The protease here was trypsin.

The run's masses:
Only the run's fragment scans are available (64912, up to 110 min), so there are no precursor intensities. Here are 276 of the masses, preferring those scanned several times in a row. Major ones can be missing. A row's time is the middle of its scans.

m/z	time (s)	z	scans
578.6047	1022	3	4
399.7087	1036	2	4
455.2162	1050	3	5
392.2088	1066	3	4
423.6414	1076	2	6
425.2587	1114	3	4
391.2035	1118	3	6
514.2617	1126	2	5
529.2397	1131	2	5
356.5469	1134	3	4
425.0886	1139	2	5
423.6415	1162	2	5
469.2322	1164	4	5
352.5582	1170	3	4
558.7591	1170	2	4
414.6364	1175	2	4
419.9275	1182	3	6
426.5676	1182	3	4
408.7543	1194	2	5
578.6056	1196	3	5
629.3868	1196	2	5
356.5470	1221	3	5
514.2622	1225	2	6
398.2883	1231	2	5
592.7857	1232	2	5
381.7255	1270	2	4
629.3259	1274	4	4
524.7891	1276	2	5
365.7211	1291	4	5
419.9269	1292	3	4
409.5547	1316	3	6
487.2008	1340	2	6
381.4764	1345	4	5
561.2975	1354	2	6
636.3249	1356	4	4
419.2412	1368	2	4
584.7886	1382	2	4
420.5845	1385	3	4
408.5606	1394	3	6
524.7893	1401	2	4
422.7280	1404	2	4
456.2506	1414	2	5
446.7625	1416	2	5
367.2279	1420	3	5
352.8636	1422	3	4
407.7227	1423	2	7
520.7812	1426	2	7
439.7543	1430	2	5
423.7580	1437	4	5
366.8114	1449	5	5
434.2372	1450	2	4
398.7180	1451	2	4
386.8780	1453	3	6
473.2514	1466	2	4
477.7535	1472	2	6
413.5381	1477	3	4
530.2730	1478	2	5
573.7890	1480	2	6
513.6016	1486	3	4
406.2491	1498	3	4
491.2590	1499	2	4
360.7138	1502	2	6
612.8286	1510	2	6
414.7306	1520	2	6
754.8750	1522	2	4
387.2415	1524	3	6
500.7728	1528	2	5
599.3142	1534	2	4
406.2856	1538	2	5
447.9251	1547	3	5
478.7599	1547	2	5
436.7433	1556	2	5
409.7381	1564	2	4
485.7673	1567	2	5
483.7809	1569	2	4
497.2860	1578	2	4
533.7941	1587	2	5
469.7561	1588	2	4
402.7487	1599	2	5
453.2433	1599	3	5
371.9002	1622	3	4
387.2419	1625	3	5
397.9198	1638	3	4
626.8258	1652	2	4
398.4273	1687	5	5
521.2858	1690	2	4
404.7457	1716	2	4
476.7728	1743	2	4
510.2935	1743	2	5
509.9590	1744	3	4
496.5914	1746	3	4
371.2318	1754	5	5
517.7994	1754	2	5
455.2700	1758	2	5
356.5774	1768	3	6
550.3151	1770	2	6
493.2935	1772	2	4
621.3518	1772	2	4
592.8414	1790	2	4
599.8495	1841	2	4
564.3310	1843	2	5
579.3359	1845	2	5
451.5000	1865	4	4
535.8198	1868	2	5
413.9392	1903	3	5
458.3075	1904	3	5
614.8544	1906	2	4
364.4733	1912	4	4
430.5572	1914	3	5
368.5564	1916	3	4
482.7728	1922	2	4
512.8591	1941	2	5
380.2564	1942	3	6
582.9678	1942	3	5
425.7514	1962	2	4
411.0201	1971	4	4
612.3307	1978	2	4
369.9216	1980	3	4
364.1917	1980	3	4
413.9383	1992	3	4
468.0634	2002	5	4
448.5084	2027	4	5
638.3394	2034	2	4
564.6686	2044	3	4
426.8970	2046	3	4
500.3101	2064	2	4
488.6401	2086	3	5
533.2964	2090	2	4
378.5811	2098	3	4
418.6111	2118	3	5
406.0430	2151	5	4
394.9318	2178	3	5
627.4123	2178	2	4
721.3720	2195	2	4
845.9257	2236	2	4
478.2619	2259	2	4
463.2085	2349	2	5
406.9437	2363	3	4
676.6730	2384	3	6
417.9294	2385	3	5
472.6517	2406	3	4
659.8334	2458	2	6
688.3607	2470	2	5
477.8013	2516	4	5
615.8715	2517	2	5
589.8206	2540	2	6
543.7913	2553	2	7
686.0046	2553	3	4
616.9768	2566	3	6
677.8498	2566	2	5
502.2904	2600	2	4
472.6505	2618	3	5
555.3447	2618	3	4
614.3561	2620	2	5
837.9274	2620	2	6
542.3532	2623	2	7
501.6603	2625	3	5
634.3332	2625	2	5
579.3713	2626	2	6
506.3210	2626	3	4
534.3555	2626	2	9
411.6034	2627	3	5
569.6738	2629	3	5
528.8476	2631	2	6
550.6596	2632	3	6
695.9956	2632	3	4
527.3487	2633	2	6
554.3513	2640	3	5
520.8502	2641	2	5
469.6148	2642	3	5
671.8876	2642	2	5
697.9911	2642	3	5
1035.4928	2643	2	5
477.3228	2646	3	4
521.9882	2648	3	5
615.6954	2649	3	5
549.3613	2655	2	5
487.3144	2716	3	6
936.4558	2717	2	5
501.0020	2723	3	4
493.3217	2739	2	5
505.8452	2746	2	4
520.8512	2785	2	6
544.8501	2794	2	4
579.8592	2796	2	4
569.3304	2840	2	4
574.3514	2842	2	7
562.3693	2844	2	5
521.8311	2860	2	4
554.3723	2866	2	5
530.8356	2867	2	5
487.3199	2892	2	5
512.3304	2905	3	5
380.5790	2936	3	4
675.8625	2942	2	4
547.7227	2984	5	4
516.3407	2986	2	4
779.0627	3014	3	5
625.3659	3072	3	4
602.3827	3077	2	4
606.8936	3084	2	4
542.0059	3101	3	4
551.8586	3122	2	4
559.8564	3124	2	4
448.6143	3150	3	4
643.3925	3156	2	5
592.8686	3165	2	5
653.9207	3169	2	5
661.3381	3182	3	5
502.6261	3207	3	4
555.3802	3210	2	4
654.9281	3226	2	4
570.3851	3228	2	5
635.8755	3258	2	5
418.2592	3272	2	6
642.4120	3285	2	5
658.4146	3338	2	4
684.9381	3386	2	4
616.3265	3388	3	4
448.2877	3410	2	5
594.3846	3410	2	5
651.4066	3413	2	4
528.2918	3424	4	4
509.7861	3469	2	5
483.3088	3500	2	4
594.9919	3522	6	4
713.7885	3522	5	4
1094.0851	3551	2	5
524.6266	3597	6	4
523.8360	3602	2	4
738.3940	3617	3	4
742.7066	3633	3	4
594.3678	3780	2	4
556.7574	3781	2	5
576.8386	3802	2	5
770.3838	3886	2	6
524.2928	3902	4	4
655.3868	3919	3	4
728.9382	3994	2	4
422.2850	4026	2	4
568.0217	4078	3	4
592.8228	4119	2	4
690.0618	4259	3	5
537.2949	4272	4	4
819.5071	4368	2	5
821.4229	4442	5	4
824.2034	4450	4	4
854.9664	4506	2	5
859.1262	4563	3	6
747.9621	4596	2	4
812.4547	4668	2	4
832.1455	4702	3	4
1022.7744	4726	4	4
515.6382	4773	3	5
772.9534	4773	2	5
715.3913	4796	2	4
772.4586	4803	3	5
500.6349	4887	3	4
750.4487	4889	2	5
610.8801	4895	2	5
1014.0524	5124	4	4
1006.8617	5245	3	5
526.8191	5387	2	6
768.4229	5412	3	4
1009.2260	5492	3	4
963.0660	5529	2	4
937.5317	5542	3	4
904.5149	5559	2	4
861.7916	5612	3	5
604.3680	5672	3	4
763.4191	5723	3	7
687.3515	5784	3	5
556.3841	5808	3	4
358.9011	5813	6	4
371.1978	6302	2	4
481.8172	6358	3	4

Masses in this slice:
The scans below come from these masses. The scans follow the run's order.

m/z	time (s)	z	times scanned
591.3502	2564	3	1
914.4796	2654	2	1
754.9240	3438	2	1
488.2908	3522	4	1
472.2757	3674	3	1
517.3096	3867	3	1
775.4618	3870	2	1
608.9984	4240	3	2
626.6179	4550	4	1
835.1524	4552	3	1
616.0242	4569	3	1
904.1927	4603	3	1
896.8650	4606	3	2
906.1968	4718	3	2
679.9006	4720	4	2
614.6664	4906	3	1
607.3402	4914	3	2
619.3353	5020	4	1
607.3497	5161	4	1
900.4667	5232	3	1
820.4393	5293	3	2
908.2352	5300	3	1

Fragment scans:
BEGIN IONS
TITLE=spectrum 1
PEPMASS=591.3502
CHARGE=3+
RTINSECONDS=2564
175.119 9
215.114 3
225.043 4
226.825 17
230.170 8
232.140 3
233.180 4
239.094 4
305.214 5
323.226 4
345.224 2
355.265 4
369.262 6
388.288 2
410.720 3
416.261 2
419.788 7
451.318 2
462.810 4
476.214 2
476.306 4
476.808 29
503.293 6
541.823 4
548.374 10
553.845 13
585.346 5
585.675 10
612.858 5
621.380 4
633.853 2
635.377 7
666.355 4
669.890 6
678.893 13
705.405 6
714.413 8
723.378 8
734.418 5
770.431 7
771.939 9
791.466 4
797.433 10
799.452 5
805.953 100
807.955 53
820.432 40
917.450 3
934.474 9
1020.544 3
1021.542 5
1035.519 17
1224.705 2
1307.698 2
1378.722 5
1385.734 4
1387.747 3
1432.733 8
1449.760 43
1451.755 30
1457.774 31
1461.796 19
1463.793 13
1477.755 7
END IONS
Interpretation: [+304.2071]-K[+304.2071]TNPGYSAIGR
Probability: 0.99
Peak labels: 820.43 [y8], 476.81 [b3^2+], 1035.52 [y10], 678.89 [b7^2+], 553.85 [b5^2+], 585.68 [parent-NH3^3+], 934.47 [y9], 175.12 [y1], 723.38 [y7], 714.41 [b8^2+], 635.38 [b6^2+], 419.79 [b2^2+], 503.29 [y5], 669.89 [b7-H2O^2+], 369.26 [b1^2+], 705.41 [b8-H2O^2+], 305.21 [tag ion], 585.35 [parent-H2O^3+], 666.36 [y6], 232.14 [y2], 215.11 [y2-NH3], 917.45 [y9-NH3], 410.72 [y8^2+], 345.22 [y3], 476.21 [internal PGYSA], 416.26 [y4]

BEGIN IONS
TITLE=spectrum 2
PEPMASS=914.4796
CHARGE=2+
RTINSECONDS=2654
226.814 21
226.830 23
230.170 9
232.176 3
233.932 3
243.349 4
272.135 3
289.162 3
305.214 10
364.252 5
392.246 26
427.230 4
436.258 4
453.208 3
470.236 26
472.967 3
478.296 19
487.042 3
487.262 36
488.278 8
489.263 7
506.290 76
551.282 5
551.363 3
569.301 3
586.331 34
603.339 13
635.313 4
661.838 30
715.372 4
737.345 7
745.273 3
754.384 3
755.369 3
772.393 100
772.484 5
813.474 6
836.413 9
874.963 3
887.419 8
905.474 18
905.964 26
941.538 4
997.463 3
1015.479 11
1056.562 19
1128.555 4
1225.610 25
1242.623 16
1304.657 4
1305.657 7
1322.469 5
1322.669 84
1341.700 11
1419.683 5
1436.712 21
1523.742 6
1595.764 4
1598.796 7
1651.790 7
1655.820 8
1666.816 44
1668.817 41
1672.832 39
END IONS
Interpretation: [+304.2071]-SNPPLQDGEVPTNR
Probability: 0.99
Peak labels: 772.39 [y7], 1322.67 [y12], 506.29 [b2], 487.26 [y4], 586.33 [y5], 661.84 [y12^2+], 470.24 [y4-NH3], 905.96 [parent-NH3^2+], 392.25 [b1], 1225.61 [y11], 1436.71 [y13], 478.30 [a2], 1056.56 [b7], 905.47 [parent-H2O^2+], 1242.62 [b9], 603.34 [b3], 1341.70 [b10], 1015.48 [y9], 305.21 [tag ion], 488.28 [b2-H2O], 887.42 [y8], 489.26 [b2-NH3], 813.47 [b5], 551.28 [internal PPLQD], 364.25 [a1], 1419.68 [y13-NH3], 1304.66 [y12-H2O], 436.26 [internal PPLQ], 941.54 [b6], 1128.56 [y10], 715.37 [y6], 569.30 [y5-NH3], 272.14 [y2-NH3], 755.37 [y7-NH3], 754.38 [y7-H2O], 997.46 [y9-H2O], 289.16 [y2]

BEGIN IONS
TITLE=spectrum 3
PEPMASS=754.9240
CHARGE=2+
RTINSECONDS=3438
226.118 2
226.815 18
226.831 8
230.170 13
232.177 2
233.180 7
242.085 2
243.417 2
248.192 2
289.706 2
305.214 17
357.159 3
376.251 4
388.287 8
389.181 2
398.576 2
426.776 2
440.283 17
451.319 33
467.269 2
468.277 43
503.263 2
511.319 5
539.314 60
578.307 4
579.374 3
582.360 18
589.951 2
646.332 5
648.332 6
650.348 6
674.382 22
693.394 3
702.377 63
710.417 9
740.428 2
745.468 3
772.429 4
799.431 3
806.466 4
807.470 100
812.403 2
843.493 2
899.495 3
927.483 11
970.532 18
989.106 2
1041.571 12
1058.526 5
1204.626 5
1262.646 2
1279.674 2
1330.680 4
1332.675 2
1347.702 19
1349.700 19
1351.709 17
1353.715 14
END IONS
Interpretation: [+304.2071]-YAYPQMK[+304.2071]
Probability: 0.99
Peak labels: 807.47 [y4], 702.38 [b3], 539.31 [b2], 468.28 [b1], 451.32 [y1], 674.38 [a3], 582.36 [y2], 970.53 [y5], 440.28 [a1], 305.21 [tag ion], 1041.57 [y6], 927.48 [b5], 710.42 [y3], 511.32 [a2], 1058.53 [b6], 693.39 [y3-NH3], 899.50 [a5], 799.43 [b4], 357.16 [internal PQM], 226.12 [internal PQ], 389.18 [internal YPQ]

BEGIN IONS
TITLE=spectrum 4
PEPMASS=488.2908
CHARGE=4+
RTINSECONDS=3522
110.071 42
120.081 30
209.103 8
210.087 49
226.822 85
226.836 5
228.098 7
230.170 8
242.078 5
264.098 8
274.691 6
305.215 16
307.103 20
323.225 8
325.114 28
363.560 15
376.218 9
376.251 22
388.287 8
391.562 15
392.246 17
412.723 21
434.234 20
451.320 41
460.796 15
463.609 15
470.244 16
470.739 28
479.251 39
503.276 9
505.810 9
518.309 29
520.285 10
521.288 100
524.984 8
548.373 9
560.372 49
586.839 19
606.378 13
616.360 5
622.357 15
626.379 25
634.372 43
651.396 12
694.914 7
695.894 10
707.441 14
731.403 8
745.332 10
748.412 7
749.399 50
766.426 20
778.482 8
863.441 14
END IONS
Interpretation: [+304.2071]-ALAFAHDEAK[+304.2071]LR
Probability: 0.99
Peak labels: 560.37 [b3], 110.07 [immonium H], 120.08 [immonium F], 518.31 [y6^2+], 376.25 [b1], 586.84 [y7^2+], 305.22 [tag ion], 460.80 [y5^2+], 622.36 [y8^2+], 391.56 [y7^3+], 707.44 [b4], 695.89 [y9^2+], 778.48 [b5], 748.41 [internal DEAK[+304.2071]]

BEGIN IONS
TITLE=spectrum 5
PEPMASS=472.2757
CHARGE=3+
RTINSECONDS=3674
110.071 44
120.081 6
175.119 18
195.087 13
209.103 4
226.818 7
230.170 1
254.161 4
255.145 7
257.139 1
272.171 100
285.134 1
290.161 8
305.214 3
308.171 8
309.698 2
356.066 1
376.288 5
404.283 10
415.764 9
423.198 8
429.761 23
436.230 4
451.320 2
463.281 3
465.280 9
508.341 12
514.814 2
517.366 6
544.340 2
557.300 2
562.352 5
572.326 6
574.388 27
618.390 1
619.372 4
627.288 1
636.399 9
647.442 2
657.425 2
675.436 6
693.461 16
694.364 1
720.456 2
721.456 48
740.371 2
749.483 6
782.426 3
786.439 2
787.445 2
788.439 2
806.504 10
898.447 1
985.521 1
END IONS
Interpretation: [+304.2071]-VLGFHAVDPR
Probability: 0.99
Peak labels: 272.17 [y2], 721.46 [b4], 110.07 [immonium H], 574.39 [b3], 429.76 [b5^2+], 175.12 [y1], 693.46 [a4], 404.28 [b1], 465.28 [b6^2+], 423.20 [internal HAVD], 308.17 [internal HAV], 255.15 [y2-NH3], 517.37 [b2], 572.33 [b8^2+], 120.08 [immonium F], 376.29 [a1], 209.10 [internal HA], 254.16 [y2-H2O], 305.21 [tag ion], 557.30 [y5], 514.81 [b7^2+], 694.36 [y6], 257.14 [internal FH-CO], 285.13 [internal FH], 898.45 [y8]

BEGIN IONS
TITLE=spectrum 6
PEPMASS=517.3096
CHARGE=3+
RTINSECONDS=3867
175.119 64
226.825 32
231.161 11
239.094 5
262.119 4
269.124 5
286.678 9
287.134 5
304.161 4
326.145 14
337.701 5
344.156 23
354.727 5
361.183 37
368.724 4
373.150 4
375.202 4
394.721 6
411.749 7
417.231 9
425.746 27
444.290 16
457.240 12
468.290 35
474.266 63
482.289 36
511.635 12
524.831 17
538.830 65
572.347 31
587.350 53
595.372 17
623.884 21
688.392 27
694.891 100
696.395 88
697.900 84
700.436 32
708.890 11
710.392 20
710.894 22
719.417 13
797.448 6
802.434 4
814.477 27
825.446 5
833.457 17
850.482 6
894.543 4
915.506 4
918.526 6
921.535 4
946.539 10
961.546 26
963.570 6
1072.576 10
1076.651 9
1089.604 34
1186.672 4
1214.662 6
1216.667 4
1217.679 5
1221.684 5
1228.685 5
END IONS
Interpretation: [+304.2071]-RQFNLLIGER
Probability: 0.99
Peak labels: 538.83 [b6^2+], 175.12 [y1], 474.27 [y4], 587.35 [y5], 361.18 [y3], 482.29 [b5^2+], 1089.60 [y9], 700.44 [y6], 572.35 [b2-NH3], 425.75 [b4^2+], 814.48 [y7], 961.55 [y8], 344.16 [y3-NH3], 623.88 [b8^2+], 833.46 [b4-NH3], 595.37 [b7^2+], 719.42 [b3-NH3], 511.64 [parent-NH3^3+], 457.24 [y4-NH3], 231.16 [b1^2+], 1072.58 [y9-NH3], 946.54 [b5-NH3], 417.23 [b4-NH3^2+], 286.68 [b2-NH3^2+], 1076.65 [b6], 797.45 [y7-NH3], 963.57 [b5], 850.48 [b4], 287.13 [y2-NH3], 304.16 [y2], 375.20 [internal FNL], 368.72 [b3^2+], 262.12 [internal FN]

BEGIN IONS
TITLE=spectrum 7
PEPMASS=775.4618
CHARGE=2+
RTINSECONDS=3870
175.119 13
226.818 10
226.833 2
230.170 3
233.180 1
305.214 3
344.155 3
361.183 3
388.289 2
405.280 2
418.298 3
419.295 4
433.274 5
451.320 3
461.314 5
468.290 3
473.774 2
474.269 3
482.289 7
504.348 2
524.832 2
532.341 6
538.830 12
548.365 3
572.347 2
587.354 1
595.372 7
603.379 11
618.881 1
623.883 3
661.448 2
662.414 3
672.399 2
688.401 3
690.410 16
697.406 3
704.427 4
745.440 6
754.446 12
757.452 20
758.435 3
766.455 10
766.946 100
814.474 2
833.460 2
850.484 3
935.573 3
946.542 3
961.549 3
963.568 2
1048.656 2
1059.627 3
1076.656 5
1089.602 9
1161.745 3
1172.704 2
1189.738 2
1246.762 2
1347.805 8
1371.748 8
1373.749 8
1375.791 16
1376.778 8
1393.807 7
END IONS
The same neutral mass as scan 6, in a different charge state and at about the same time. The peaks in common include scan 6's b8^2+, y1, y3, y4, y5, y7, y8 and y9.
Interpretation: [+304.2071]-RQFNLLIGER
Probability: 0.99
Peak labels: 766.95 [parent-NH3^2+], 1375.79 [b9], 175.12 [y1], 538.83 [b6^2+], 766.46 [parent-H2O^2+], 1089.60 [y9], 1347.81 [a9], 595.37 [b7^2+], 482.29 [b5^2+], 461.31 [b1], 1076.66 [b6], 305.21 [tag ion], 1059.63 [b6-NH3], 688.40 [b9^2+], 961.55 [y8], 344.16 [y3-NH3], 623.88 [b8^2+], 474.27 [y4], 1161.75 [a7], 946.54 [b5-NH3], 850.48 [b4], 361.18 [y3], 935.57 [a5], 1189.74 [b7], 1048.66 [a6], 833.46 [b4-NH3], 963.57 [b5], 473.77 [b5-NH3^2+], 814.47 [y7], 1246.76 [b8], 1172.70 [b7-NH3], 572.35 [b2-NH3], 587.35 [y5]

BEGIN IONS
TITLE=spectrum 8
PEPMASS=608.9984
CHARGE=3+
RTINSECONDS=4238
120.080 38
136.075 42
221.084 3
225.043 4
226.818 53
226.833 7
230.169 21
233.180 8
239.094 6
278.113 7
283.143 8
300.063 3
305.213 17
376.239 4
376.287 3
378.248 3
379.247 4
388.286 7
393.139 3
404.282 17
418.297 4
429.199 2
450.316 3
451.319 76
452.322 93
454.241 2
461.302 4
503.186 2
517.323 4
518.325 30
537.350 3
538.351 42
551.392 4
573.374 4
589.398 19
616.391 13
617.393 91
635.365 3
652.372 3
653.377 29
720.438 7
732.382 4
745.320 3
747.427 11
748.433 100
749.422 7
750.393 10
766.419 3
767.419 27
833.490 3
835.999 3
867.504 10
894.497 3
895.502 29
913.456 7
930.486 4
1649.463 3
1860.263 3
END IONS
Interpretation: [+304.2071]-VGGVMFYNDSK[+304.2071]
Probability: 0.99
Peak labels: 748.43 [b5], 617.39 [b4], 451.32 [y1], 136.08 [immonium Y], 538.35 [y2], 120.08 [immonium F], 518.33 [b3], 895.50 [b6], 653.38 [y3], 767.42 [y4], 589.40 [a4], 404.28 [b1], 305.21 [tag ion], 867.50 [a6], 750.39 [y4-NH3], 913.46 [y5-NH3], 720.44 [a5], 278.11 [internal YN], 461.30 [b2], 930.49 [y5], 376.29 [a1], 635.37 [y3-H2O], 393.14 [internal YND]

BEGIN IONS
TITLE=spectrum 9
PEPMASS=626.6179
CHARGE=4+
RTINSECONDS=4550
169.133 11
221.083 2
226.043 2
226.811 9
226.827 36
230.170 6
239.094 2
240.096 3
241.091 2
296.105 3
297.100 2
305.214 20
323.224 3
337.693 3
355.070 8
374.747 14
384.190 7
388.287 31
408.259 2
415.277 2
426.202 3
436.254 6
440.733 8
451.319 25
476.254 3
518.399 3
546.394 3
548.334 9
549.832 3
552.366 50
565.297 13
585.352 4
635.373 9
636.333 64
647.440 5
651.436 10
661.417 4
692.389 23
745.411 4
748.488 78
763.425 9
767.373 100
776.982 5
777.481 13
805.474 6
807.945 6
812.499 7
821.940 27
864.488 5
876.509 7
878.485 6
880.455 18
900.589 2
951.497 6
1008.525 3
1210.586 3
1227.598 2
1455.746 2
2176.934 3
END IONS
Interpretation: [+304.2071]-MEAMLAGSDK[+304.2071]IPVTK[+304.2071]
Probability: 0.99
Peak labels: 767.37 [b4], 748.49 [y4], 636.33 [b3], 552.37 [y2], 821.94 [b10^2+], 451.32 [y1], 692.39 [internal GSDK[+304.2071]], 305.21 [tag ion], 880.46 [b5], 374.75 [y4^2+], 565.30 [b2], 651.44 [y3], 548.33 [internal DK[+304.2071]], 812.50 [y10^2+], 436.25 [b1], 878.49 [b11^2+], 951.50 [b6], 776.98 [y9^2+], 647.44 [y6^2+], 661.42 [internal DK[+304.2071]I], 1210.59 [b9], 546.39 [internal K[+304.2071]I], 518.40 [internal K[+304.2071]I-CO], 1008.53 [b7], 408.26 [a1]

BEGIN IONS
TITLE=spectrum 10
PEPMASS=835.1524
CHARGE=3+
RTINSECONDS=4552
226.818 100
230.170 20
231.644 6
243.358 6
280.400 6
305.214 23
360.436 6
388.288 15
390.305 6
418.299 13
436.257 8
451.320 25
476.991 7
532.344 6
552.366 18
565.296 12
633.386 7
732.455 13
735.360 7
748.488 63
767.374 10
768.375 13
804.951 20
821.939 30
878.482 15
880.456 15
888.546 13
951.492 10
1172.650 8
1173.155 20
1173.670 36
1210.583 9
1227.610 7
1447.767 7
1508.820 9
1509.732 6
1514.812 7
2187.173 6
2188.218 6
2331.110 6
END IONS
Same neutral mass as scan 9, in a different charge state and at about the same time. Recurring here: scan 9's b5, b6, b9, b10^2+, b11^2+, y1, y2 and y4.
Interpretation: [+304.2071]-MEAMLAGSDK[+304.2071]IPVTK[+304.2071]
Probability: 0.99
Peak labels: 748.49 [y4], 821.94 [b10^2+], 451.32 [y1], 305.21 [tag ion], 552.37 [y2], 880.46 [b5], 878.48 [b11^2+], 565.30 [b2], 767.37 [b4], 951.49 [b6], 1210.58 [b9], 436.26 [b1]

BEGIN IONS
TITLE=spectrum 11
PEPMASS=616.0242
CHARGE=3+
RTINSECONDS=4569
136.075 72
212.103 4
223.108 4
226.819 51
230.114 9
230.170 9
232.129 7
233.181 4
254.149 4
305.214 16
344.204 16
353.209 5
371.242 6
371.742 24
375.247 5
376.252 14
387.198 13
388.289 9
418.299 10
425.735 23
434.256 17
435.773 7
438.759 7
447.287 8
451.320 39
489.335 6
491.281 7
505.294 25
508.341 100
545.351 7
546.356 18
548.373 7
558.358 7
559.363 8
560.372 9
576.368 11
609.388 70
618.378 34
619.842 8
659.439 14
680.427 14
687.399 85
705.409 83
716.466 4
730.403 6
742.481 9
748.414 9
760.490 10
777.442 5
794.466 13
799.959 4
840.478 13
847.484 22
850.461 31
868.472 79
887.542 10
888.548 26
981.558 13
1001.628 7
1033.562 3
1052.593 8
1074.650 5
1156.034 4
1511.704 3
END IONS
Interpretation: [+304.2071]-EALSYLANATGK[+304.2071]
Probability: 0.99
Peak labels: 508.34 [y2], 687.40 [b4-H2O], 705.41 [b4], 868.47 [b5], 136.08 [immonium Y], 609.39 [y3], 451.32 [y1], 618.38 [b3], 850.46 [b5-H2O], 505.29 [b2], 434.26 [b1], 305.21 [tag ion], 680.43 [y4], 981.56 [b6], 840.48 [a5], 794.47 [y5], 230.11 [internal ATG], 1052.59 [b7], 777.44 [y5-NH3], 212.10 [internal ATG-H2O]

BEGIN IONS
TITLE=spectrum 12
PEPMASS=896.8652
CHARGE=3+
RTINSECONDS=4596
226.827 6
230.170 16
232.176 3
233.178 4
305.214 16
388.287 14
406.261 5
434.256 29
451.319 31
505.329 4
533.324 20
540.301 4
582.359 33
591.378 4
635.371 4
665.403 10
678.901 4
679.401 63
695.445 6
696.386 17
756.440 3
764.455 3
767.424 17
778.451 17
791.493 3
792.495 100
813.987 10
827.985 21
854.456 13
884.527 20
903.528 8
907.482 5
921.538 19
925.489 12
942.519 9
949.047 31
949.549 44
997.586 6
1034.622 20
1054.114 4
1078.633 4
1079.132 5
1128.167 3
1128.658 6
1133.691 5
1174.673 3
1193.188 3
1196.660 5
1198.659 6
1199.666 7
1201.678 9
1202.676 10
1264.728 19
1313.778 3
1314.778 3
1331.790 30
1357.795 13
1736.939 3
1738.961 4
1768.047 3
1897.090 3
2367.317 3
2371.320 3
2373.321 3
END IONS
Interpretation: [+304.2071]-EVYASAK[+304.2071]PTVLEPIMK[+304.2071]
Probability: 0.98
Peak labels: 792.50 [y4], 679.40 [b7^2+], 949.55 [b12^2+ isotope], 582.36 [y2], 451.32 [y1], 949.05 [b12^2+], 1331.79 [y9], 434.26 [b1], 827.99 [b10^2+], 533.32 [b2], 884.53 [b11^2+], 1034.62 [y6], 921.54 [y5], 778.45 [b9^2+], 696.39 [b3], 767.42 [b4], 305.21 [tag ion], 1357.80 [b7], 854.46 [b5], 925.49 [b6], 903.53 [y5-H2O], 695.45 [y3], 907.48 [b6-H2O], 1079.13 [y14^2+ isotope], 406.26 [a1], 1133.69 [y7], 1054.11 [b14^2+], 505.33 [a2], 540.30 [internal PTVLE], 591.38 [internal SAK[+304.2071]], 1078.63 [y14^2+], 1897.09 [b12], 1128.17 [y15^2+], 1768.05 [b11], 1314.78 [y9-H2O isotope], 1313.78 [y9-H2O]

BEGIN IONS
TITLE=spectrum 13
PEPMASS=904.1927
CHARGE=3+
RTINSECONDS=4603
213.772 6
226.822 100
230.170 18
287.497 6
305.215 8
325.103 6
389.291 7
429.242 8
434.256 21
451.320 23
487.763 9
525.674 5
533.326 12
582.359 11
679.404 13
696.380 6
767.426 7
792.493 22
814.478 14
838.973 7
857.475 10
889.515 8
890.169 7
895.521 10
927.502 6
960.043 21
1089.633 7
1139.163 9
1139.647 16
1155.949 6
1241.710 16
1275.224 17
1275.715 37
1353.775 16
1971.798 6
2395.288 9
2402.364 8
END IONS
Interpretation: no confident match

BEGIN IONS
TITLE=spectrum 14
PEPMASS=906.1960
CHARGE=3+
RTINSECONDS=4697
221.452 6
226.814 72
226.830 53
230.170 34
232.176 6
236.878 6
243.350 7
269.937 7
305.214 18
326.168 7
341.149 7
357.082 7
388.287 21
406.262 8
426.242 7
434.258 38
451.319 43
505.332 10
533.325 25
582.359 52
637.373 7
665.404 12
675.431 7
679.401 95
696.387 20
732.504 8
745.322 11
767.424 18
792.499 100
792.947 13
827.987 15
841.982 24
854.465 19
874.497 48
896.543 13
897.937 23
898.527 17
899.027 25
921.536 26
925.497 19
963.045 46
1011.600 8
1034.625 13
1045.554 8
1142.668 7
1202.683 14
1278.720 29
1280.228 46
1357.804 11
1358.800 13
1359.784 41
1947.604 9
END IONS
Against scan 12, the neutral mass is about 27.99 Da heavier. The peaks in common include that scan's b6, b7, b7^2+, y1, y2, y4, y5 and y6. Moved by the same mass, divided by the ion's charge: scan 12's b10^2+ to 841.98, b11^2+ to 898.53, b12^2+ to 963.05, y9 to 1359.78.
Interpretation: [+304.2071]-EVYASAK[+304.2071]PT[+27.9949]VLEPIMK[+304.2071]
Probability: 0.85
Peak labels: 792.50 [y4], 679.40 [b7^2+], 582.36 [y2], 963.05 [b12^2+], 451.32 [y1], 1359.78 [y9], 434.26 [b1], 921.54 [y5], 899.03 [b11^2+ isotope], 533.33 [b2], 841.98 [b10^2+], 696.39 [b3], 925.50 [b6], 854.47 [b5], 767.42 [b4], 305.21 [tag ion], 898.53 [b11^2+], 1034.63 [y6], 896.54 [y10^2+], 1358.80 [b7 isotope], 1357.80 [b7], 505.33 [a2], 406.26 [a1], 326.17 [internal PT[+27.9949]V]

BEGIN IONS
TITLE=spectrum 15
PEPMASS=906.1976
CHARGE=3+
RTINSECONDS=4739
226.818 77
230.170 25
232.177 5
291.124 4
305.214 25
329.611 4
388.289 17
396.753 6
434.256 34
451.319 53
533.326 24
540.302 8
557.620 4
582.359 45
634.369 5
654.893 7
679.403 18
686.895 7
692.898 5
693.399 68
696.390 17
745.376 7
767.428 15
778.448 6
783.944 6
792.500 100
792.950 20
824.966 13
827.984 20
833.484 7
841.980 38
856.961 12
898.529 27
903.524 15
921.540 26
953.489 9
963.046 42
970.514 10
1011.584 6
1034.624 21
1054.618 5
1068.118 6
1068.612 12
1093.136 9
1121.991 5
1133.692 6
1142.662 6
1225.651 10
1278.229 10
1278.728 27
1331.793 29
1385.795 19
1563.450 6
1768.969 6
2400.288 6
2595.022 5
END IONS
The same precursor as scan 14. A modification may sit on another residue here, which would move the fragments between the two sites. Shared peaks include scan 14's b10^2+, b11^2+, b12^2+, y1, y2, y4, y5 and y6.
Interpretation: [+304.2071]-EVYAS[+27.9949]AK[+304.2071]PTVLEPIMK[+304.2071]
Probability: 0.90
Peak labels: 792.50 [y4], 693.40 [b7^2+], 451.32 [y1], 582.36 [y2], 963.05 [b12^2+], 841.98 [b10^2+], 434.26 [b1], 1331.79 [y9], 898.53 [b11^2+], 921.54 [y5], 305.21 [tag ion], 533.33 [b2], 1034.62 [y6], 1385.80 [b7], 696.39 [b3], 767.43 [b4], 903.52 [y5-H2O], 1068.61 [b14^2+ isotope], 953.49 [b6], 540.30 [internal PTVLE], 1068.12 [b14^2+], 1133.69 [y7], 396.75 [y4^2+], 1011.58 [b13^2+], 783.94 [b9-NH3^2+]

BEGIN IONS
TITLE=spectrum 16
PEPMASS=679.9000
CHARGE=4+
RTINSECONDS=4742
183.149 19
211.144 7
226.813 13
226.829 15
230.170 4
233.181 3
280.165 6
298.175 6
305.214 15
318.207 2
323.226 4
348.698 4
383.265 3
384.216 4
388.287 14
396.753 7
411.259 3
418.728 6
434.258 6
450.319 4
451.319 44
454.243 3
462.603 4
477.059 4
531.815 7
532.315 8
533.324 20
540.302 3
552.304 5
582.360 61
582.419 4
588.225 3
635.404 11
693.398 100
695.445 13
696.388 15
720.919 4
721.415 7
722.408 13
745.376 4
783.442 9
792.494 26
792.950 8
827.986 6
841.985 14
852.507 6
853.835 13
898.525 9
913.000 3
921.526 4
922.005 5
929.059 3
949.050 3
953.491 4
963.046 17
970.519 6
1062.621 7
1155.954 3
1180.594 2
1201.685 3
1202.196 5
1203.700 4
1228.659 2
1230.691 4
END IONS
Same neutral mass as scan 15, at another charge and at about the same time. Recurring here: scan 15's b7^2+, b10^2+, b11^2+, b12^2+, y1, y2, y4 and y4^2+.
Interpretation: [+304.2071]-EVYAS[+27.9949]AK[+304.2071]PTVLEPIMK[+304.2071]
Probability: 0.85
Peak labels: 693.40 [b7^2+], 582.36 [y2], 451.32 [y1], 792.49 [y4], 533.32 [b2], 183.15 [internal PI-CO], 963.05 [b12^2+], 305.21 [tag ion], 696.39 [b3], 841.99 [b10^2+], 695.45 [y3], 783.44 [b9-H2O^2+], 898.53 [b11^2+], 211.14 [internal PI], 396.75 [y4^2+], 280.17 [internal PTV-H2O], 434.26 [b1], 298.18 [internal PTV], 953.49 [b6], 540.30 [internal PTVLE], 411.26 [internal PTVL]

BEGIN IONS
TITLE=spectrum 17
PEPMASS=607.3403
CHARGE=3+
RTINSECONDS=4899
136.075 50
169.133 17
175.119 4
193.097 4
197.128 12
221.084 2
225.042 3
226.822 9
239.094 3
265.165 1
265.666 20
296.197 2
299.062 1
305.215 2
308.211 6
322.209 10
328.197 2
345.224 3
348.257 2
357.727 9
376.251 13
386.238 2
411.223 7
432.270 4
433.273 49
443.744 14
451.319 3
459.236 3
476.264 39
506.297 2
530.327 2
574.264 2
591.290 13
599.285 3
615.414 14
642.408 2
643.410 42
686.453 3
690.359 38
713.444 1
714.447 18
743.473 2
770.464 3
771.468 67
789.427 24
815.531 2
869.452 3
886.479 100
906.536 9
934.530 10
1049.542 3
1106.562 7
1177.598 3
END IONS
Interpretation: [+304.2071]-AGPLAGYPVVDMGIR
Probability: 0.99
Peak labels: 886.48 [y8], 771.47 [b6], 136.08 [immonium Y], 433.27 [b2], 643.41 [b4], 476.26 [y4], 690.36 [y6], 789.43 [y7], 714.45 [b5], 169.13 [internal PV-CO], 615.41 [a4], 443.74 [y8^2+], 591.29 [y5], 376.25 [b1], 197.13 [internal PV], 934.53 [b7], 906.54 [a7], 411.22 [internal PVVD], 1106.56 [y10], 175.12 [y1], 869.45 [y8-NH3], 345.22 [y3], 686.45 [a5], 1049.54 [y9], 599.29 [internal PVVDMG], 459.24 [y4-NH3], 1177.60 [y11], 296.20 [internal PVV], 328.20 [y3-NH3], 348.26 [a1], 530.33 [b3], 743.47 [a6], 305.22 [tag ion], 574.26 [y5-NH3]

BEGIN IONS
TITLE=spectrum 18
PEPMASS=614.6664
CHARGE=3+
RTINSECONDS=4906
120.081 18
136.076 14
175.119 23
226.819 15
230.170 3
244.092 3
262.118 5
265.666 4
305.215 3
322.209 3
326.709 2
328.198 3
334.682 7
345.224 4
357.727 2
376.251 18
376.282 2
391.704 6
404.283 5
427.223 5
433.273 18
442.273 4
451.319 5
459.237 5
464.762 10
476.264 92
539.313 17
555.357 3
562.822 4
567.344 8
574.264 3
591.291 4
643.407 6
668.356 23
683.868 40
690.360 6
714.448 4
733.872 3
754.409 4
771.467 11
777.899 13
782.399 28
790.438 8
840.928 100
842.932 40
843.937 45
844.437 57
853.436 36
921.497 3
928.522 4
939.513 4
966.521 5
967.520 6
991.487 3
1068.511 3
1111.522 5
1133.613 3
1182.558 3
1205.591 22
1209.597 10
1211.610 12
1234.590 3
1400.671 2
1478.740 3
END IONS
Against scan 17, this peptide measures about 21.98 Da heavier. Shared peaks include scan 17's b1, b2, b4, b5, b6, y1, y3 and y4.
Interpretation: [+304.2071]-AGPLAGYPVVDMGIR plus a sodium ion in place of a proton (+21.982 Da), site not determined
Probability: 0.90
Peak labels: 476.26 [y4], 175.12 [y1], 433.27 [b2], 376.25 [b1], 136.08 [immonium Y], 771.47 [b6], 643.41 [b4], 459.24 [y4-NH3], 1111.52 [y10-NH3], 345.22 [y3], 591.29 [y11-H2O^2+], 714.45 [b5], 305.22 [tag ion], 733.87 [y14^2+], 328.20 [y3-NH3], 921.50 [parent^2+], 1182.56 [y11-NH3]

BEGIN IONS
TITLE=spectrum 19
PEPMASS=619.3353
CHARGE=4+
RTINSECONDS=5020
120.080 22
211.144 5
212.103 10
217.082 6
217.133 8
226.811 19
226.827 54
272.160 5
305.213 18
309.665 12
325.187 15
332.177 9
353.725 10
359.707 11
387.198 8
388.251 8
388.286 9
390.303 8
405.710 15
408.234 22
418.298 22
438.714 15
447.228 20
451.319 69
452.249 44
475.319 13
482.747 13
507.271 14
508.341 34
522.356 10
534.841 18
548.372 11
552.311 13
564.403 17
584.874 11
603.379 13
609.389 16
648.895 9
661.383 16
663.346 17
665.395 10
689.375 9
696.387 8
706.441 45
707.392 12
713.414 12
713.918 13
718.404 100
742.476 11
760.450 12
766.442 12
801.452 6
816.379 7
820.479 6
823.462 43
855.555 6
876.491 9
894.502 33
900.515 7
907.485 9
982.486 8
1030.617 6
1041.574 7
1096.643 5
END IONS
Interpretation: [+304.2071]-M[+15.9949]PNFTAVTDFPLNPTGK[+304.2071]
Probability: 0.99
Peak labels: 451.32 [y1], 706.44 [y4], 452.25 [b1], 508.34 [y2], 120.08 [immonium F], 305.21 [tag ion], 663.35 [b3], 609.39 [y3], 325.19 [internal PLN], 353.73 [y4^2+], 820.48 [y5], 1030.62 [y7], 272.16 [internal TAV]
Further peaks fit a co-eluting peptide: [+304.2071]-ELNVPVVALSQLNR (3+), giving 661.38 [b3], 760.45 [b4], 801.45 [y7], 1096.64 [y10]

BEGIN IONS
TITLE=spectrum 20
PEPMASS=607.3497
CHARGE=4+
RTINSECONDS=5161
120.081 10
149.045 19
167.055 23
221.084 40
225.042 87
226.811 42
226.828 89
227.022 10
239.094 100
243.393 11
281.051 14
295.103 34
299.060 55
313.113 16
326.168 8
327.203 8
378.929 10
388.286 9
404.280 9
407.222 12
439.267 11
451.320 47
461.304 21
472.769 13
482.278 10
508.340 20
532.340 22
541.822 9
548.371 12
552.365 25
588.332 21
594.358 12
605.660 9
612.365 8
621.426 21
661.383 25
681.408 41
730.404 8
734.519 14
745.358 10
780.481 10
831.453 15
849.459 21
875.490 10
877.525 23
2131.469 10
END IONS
Interpretation: [+304.2071]-GVAESTINVIFNPVETK[+304.2071]
Probability: 0.99
Peak labels: 451.32 [y1], 681.41 [y3], 552.37 [y2], 661.38 [b4], 877.53 [y5], 532.34 [b3], 849.46 [b6], 461.30 [b2], 831.45 [b6-H2O], 439.27 [y5^2+], 120.08 [immonium F], 780.48 [y4], 326.17 [internal PVE], 730.40 [b5-H2O], 327.20 [internal INV]

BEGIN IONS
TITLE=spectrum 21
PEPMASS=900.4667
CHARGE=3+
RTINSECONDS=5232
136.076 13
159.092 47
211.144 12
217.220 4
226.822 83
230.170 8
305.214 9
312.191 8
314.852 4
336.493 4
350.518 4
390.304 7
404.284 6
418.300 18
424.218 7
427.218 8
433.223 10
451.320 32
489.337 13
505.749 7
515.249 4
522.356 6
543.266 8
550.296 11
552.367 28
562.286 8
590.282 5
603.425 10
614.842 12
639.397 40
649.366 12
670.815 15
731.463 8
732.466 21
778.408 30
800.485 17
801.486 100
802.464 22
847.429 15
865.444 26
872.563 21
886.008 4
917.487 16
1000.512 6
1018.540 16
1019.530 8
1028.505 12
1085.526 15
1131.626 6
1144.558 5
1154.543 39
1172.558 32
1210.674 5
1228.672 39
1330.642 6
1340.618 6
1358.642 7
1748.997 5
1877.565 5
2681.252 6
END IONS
Interpretation: [+304.2071]-MNVESYGSWLPLTDYSTK[+304.2071]
Probability: 0.99
Peak labels: 159.09 [immonium W], 639.40 [y3], 1154.54 [b8-H2O], 1228.67 [y8], 1172.56 [b8], 451.32 [y1], 778.41 [b4], 552.37 [y2], 865.44 [b5], 802.46 [y4], 917.49 [y5], 1018.54 [y6], 1085.53 [b7], 847.43 [b5-H2O], 136.08 [immonium Y], 649.37 [b3], 614.84 [y8^2+], 211.14 [internal LP], 1028.51 [b6], 550.30 [b2], 305.21 [tag ion], 427.22 [internal PLTD], 312.19 [internal PLT], 1358.64 [b9], 1000.51 [a6], 1330.64 [a9], 1131.63 [y7], 1340.62 [b9-H2O], 1210.67 [y8-H2O], 1144.56 [a8], 590.28 [internal PLTDY]

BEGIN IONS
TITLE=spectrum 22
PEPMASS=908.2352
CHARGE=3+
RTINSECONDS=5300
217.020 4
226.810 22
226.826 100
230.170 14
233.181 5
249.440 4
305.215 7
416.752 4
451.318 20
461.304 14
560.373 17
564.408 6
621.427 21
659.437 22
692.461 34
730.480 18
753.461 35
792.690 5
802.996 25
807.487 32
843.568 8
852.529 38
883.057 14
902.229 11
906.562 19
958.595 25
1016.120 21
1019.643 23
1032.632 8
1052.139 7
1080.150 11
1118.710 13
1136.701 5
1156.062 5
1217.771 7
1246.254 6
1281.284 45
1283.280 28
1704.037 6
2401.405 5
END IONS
Interpretation: [+304.2071]-GVVVAIDK[+304.2071]DVVLVDAGLK[+304.2071]
Probability: 0.99
Peak labels: 852.53 [b11^2+], 753.46 [b9^2+], 692.46 [y4], 807.49 [y5], 803.00 [b10^2+], 958.60 [b7], 1019.64 [y7], 659.44 [b4], 1016.12 [b14^2+], 621.43 [y3], 451.32 [y1], 906.56 [y6], 730.48 [b5], 560.37 [b3], 883.06 [y11^2+], 461.30 [b2], 1118.71 [y8], 902.23 [parent-H2O^3+], 1080.15 [b16^2+], 1032.63 [y14^2+], 843.57 [b6], 1217.77 [y9], 305.22 [tag ion], 1704.04 [b11], 564.41 [y2], 1136.70 [b17^2+]

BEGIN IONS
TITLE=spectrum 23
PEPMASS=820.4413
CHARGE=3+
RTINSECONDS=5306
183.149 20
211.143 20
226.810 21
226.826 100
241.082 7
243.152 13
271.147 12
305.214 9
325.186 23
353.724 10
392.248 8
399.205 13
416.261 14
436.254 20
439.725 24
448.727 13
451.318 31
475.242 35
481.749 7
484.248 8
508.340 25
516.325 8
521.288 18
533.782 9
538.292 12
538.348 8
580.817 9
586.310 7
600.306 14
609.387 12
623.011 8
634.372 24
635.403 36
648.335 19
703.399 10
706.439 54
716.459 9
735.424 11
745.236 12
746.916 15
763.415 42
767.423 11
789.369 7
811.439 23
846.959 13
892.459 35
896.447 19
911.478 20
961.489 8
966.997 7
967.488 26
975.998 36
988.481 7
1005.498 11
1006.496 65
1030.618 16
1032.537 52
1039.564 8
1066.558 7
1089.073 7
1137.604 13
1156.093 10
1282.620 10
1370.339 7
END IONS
Relative to scan 19, this peptide measures about 15.01 Da lighter. Recurring here: that scan's y1, y2, y3, y4, y4^2+ and y7. Moved by the same mass: that scan's b3 to 648.34.
Interpretation: [+304.2071]-MPN[+0.9840]FTAVTDFPLNPTGK[+304.2071]
Probability: 0.95
Peak labels: 706.44 [y4], 451.32 [y1], 967.49 [b6], 508.34 [y2], 325.19 [internal PLN], 436.25 [b1], 648.34 [b3], 896.45 [b5], 1030.62 [y7], 746.92 [y11^2+], 609.39 [y3], 353.72 [y4^2+], 1282.62 [b9], 305.21 [tag ion], 1066.56 [b7]

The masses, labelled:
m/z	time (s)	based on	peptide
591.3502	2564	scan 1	[+304.2071]-K[+304.2071]TNPGYSAIGR
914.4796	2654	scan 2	[+304.2071]-SNPPLQDGEVPTNR
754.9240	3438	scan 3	[+304.2071]-YAYPQMK[+304.2071]
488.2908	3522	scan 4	[+304.2071]-ALAFAHDEAK[+304.2071]LR
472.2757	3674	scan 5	[+304.2071]-VLGFHAVDPR
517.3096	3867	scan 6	[+304.2071]-RQFNLLIGER
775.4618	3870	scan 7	[+304.2071]-RQFNLLIGER
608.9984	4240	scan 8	[+304.2071]-VGGVMFYNDSK[+304.2071]
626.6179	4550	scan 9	[+304.2071]-MEAMLAGSDK[+304.2071]IPVTK[+304.2071]
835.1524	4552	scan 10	[+304.2071]-MEAMLAGSDK[+304.2071]IPVTK[+304.2071]
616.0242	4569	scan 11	[+304.2071]-EALSYLANATGK[+304.2071]
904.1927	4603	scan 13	no label
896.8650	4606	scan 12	[+304.2071]-EVYASAK[+304.2071]PTVLEPIMK[+304.2071]
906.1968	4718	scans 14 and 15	[+304.2071]-EVYAS[+27.9949]AK[+304.2071]PTVLEPIMK[+304.2071]
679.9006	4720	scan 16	[+304.2071]-EVYAS[+27.9949]AK[+304.2071]PTVLEPIMK[+304.2071]
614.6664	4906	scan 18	[+304.2071]-AGPLAGYPVVDMGIR plus a sodium ion in place of a proton (+21.982 Da), site not determined
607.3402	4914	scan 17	[+304.2071]-AGPLAGYPVVDMGIR
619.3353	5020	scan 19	[+304.2071]-M[+15.9949]PNFTAVTDFPLNPTGK[+304.2071]
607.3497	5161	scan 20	[+304.2071]-GVAESTINVIFNPVETK[+304.2071]
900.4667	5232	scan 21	[+304.2071]-MNVESYGSWLPLTDYSTK[+304.2071]
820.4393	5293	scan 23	[+304.2071]-MPN[+0.9840]FTAVTDFPLNPTGK[+304.2071]
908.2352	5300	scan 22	[+304.2071]-GVVVAIDK[+304.2071]DVVLVDAGLK[+304.2071]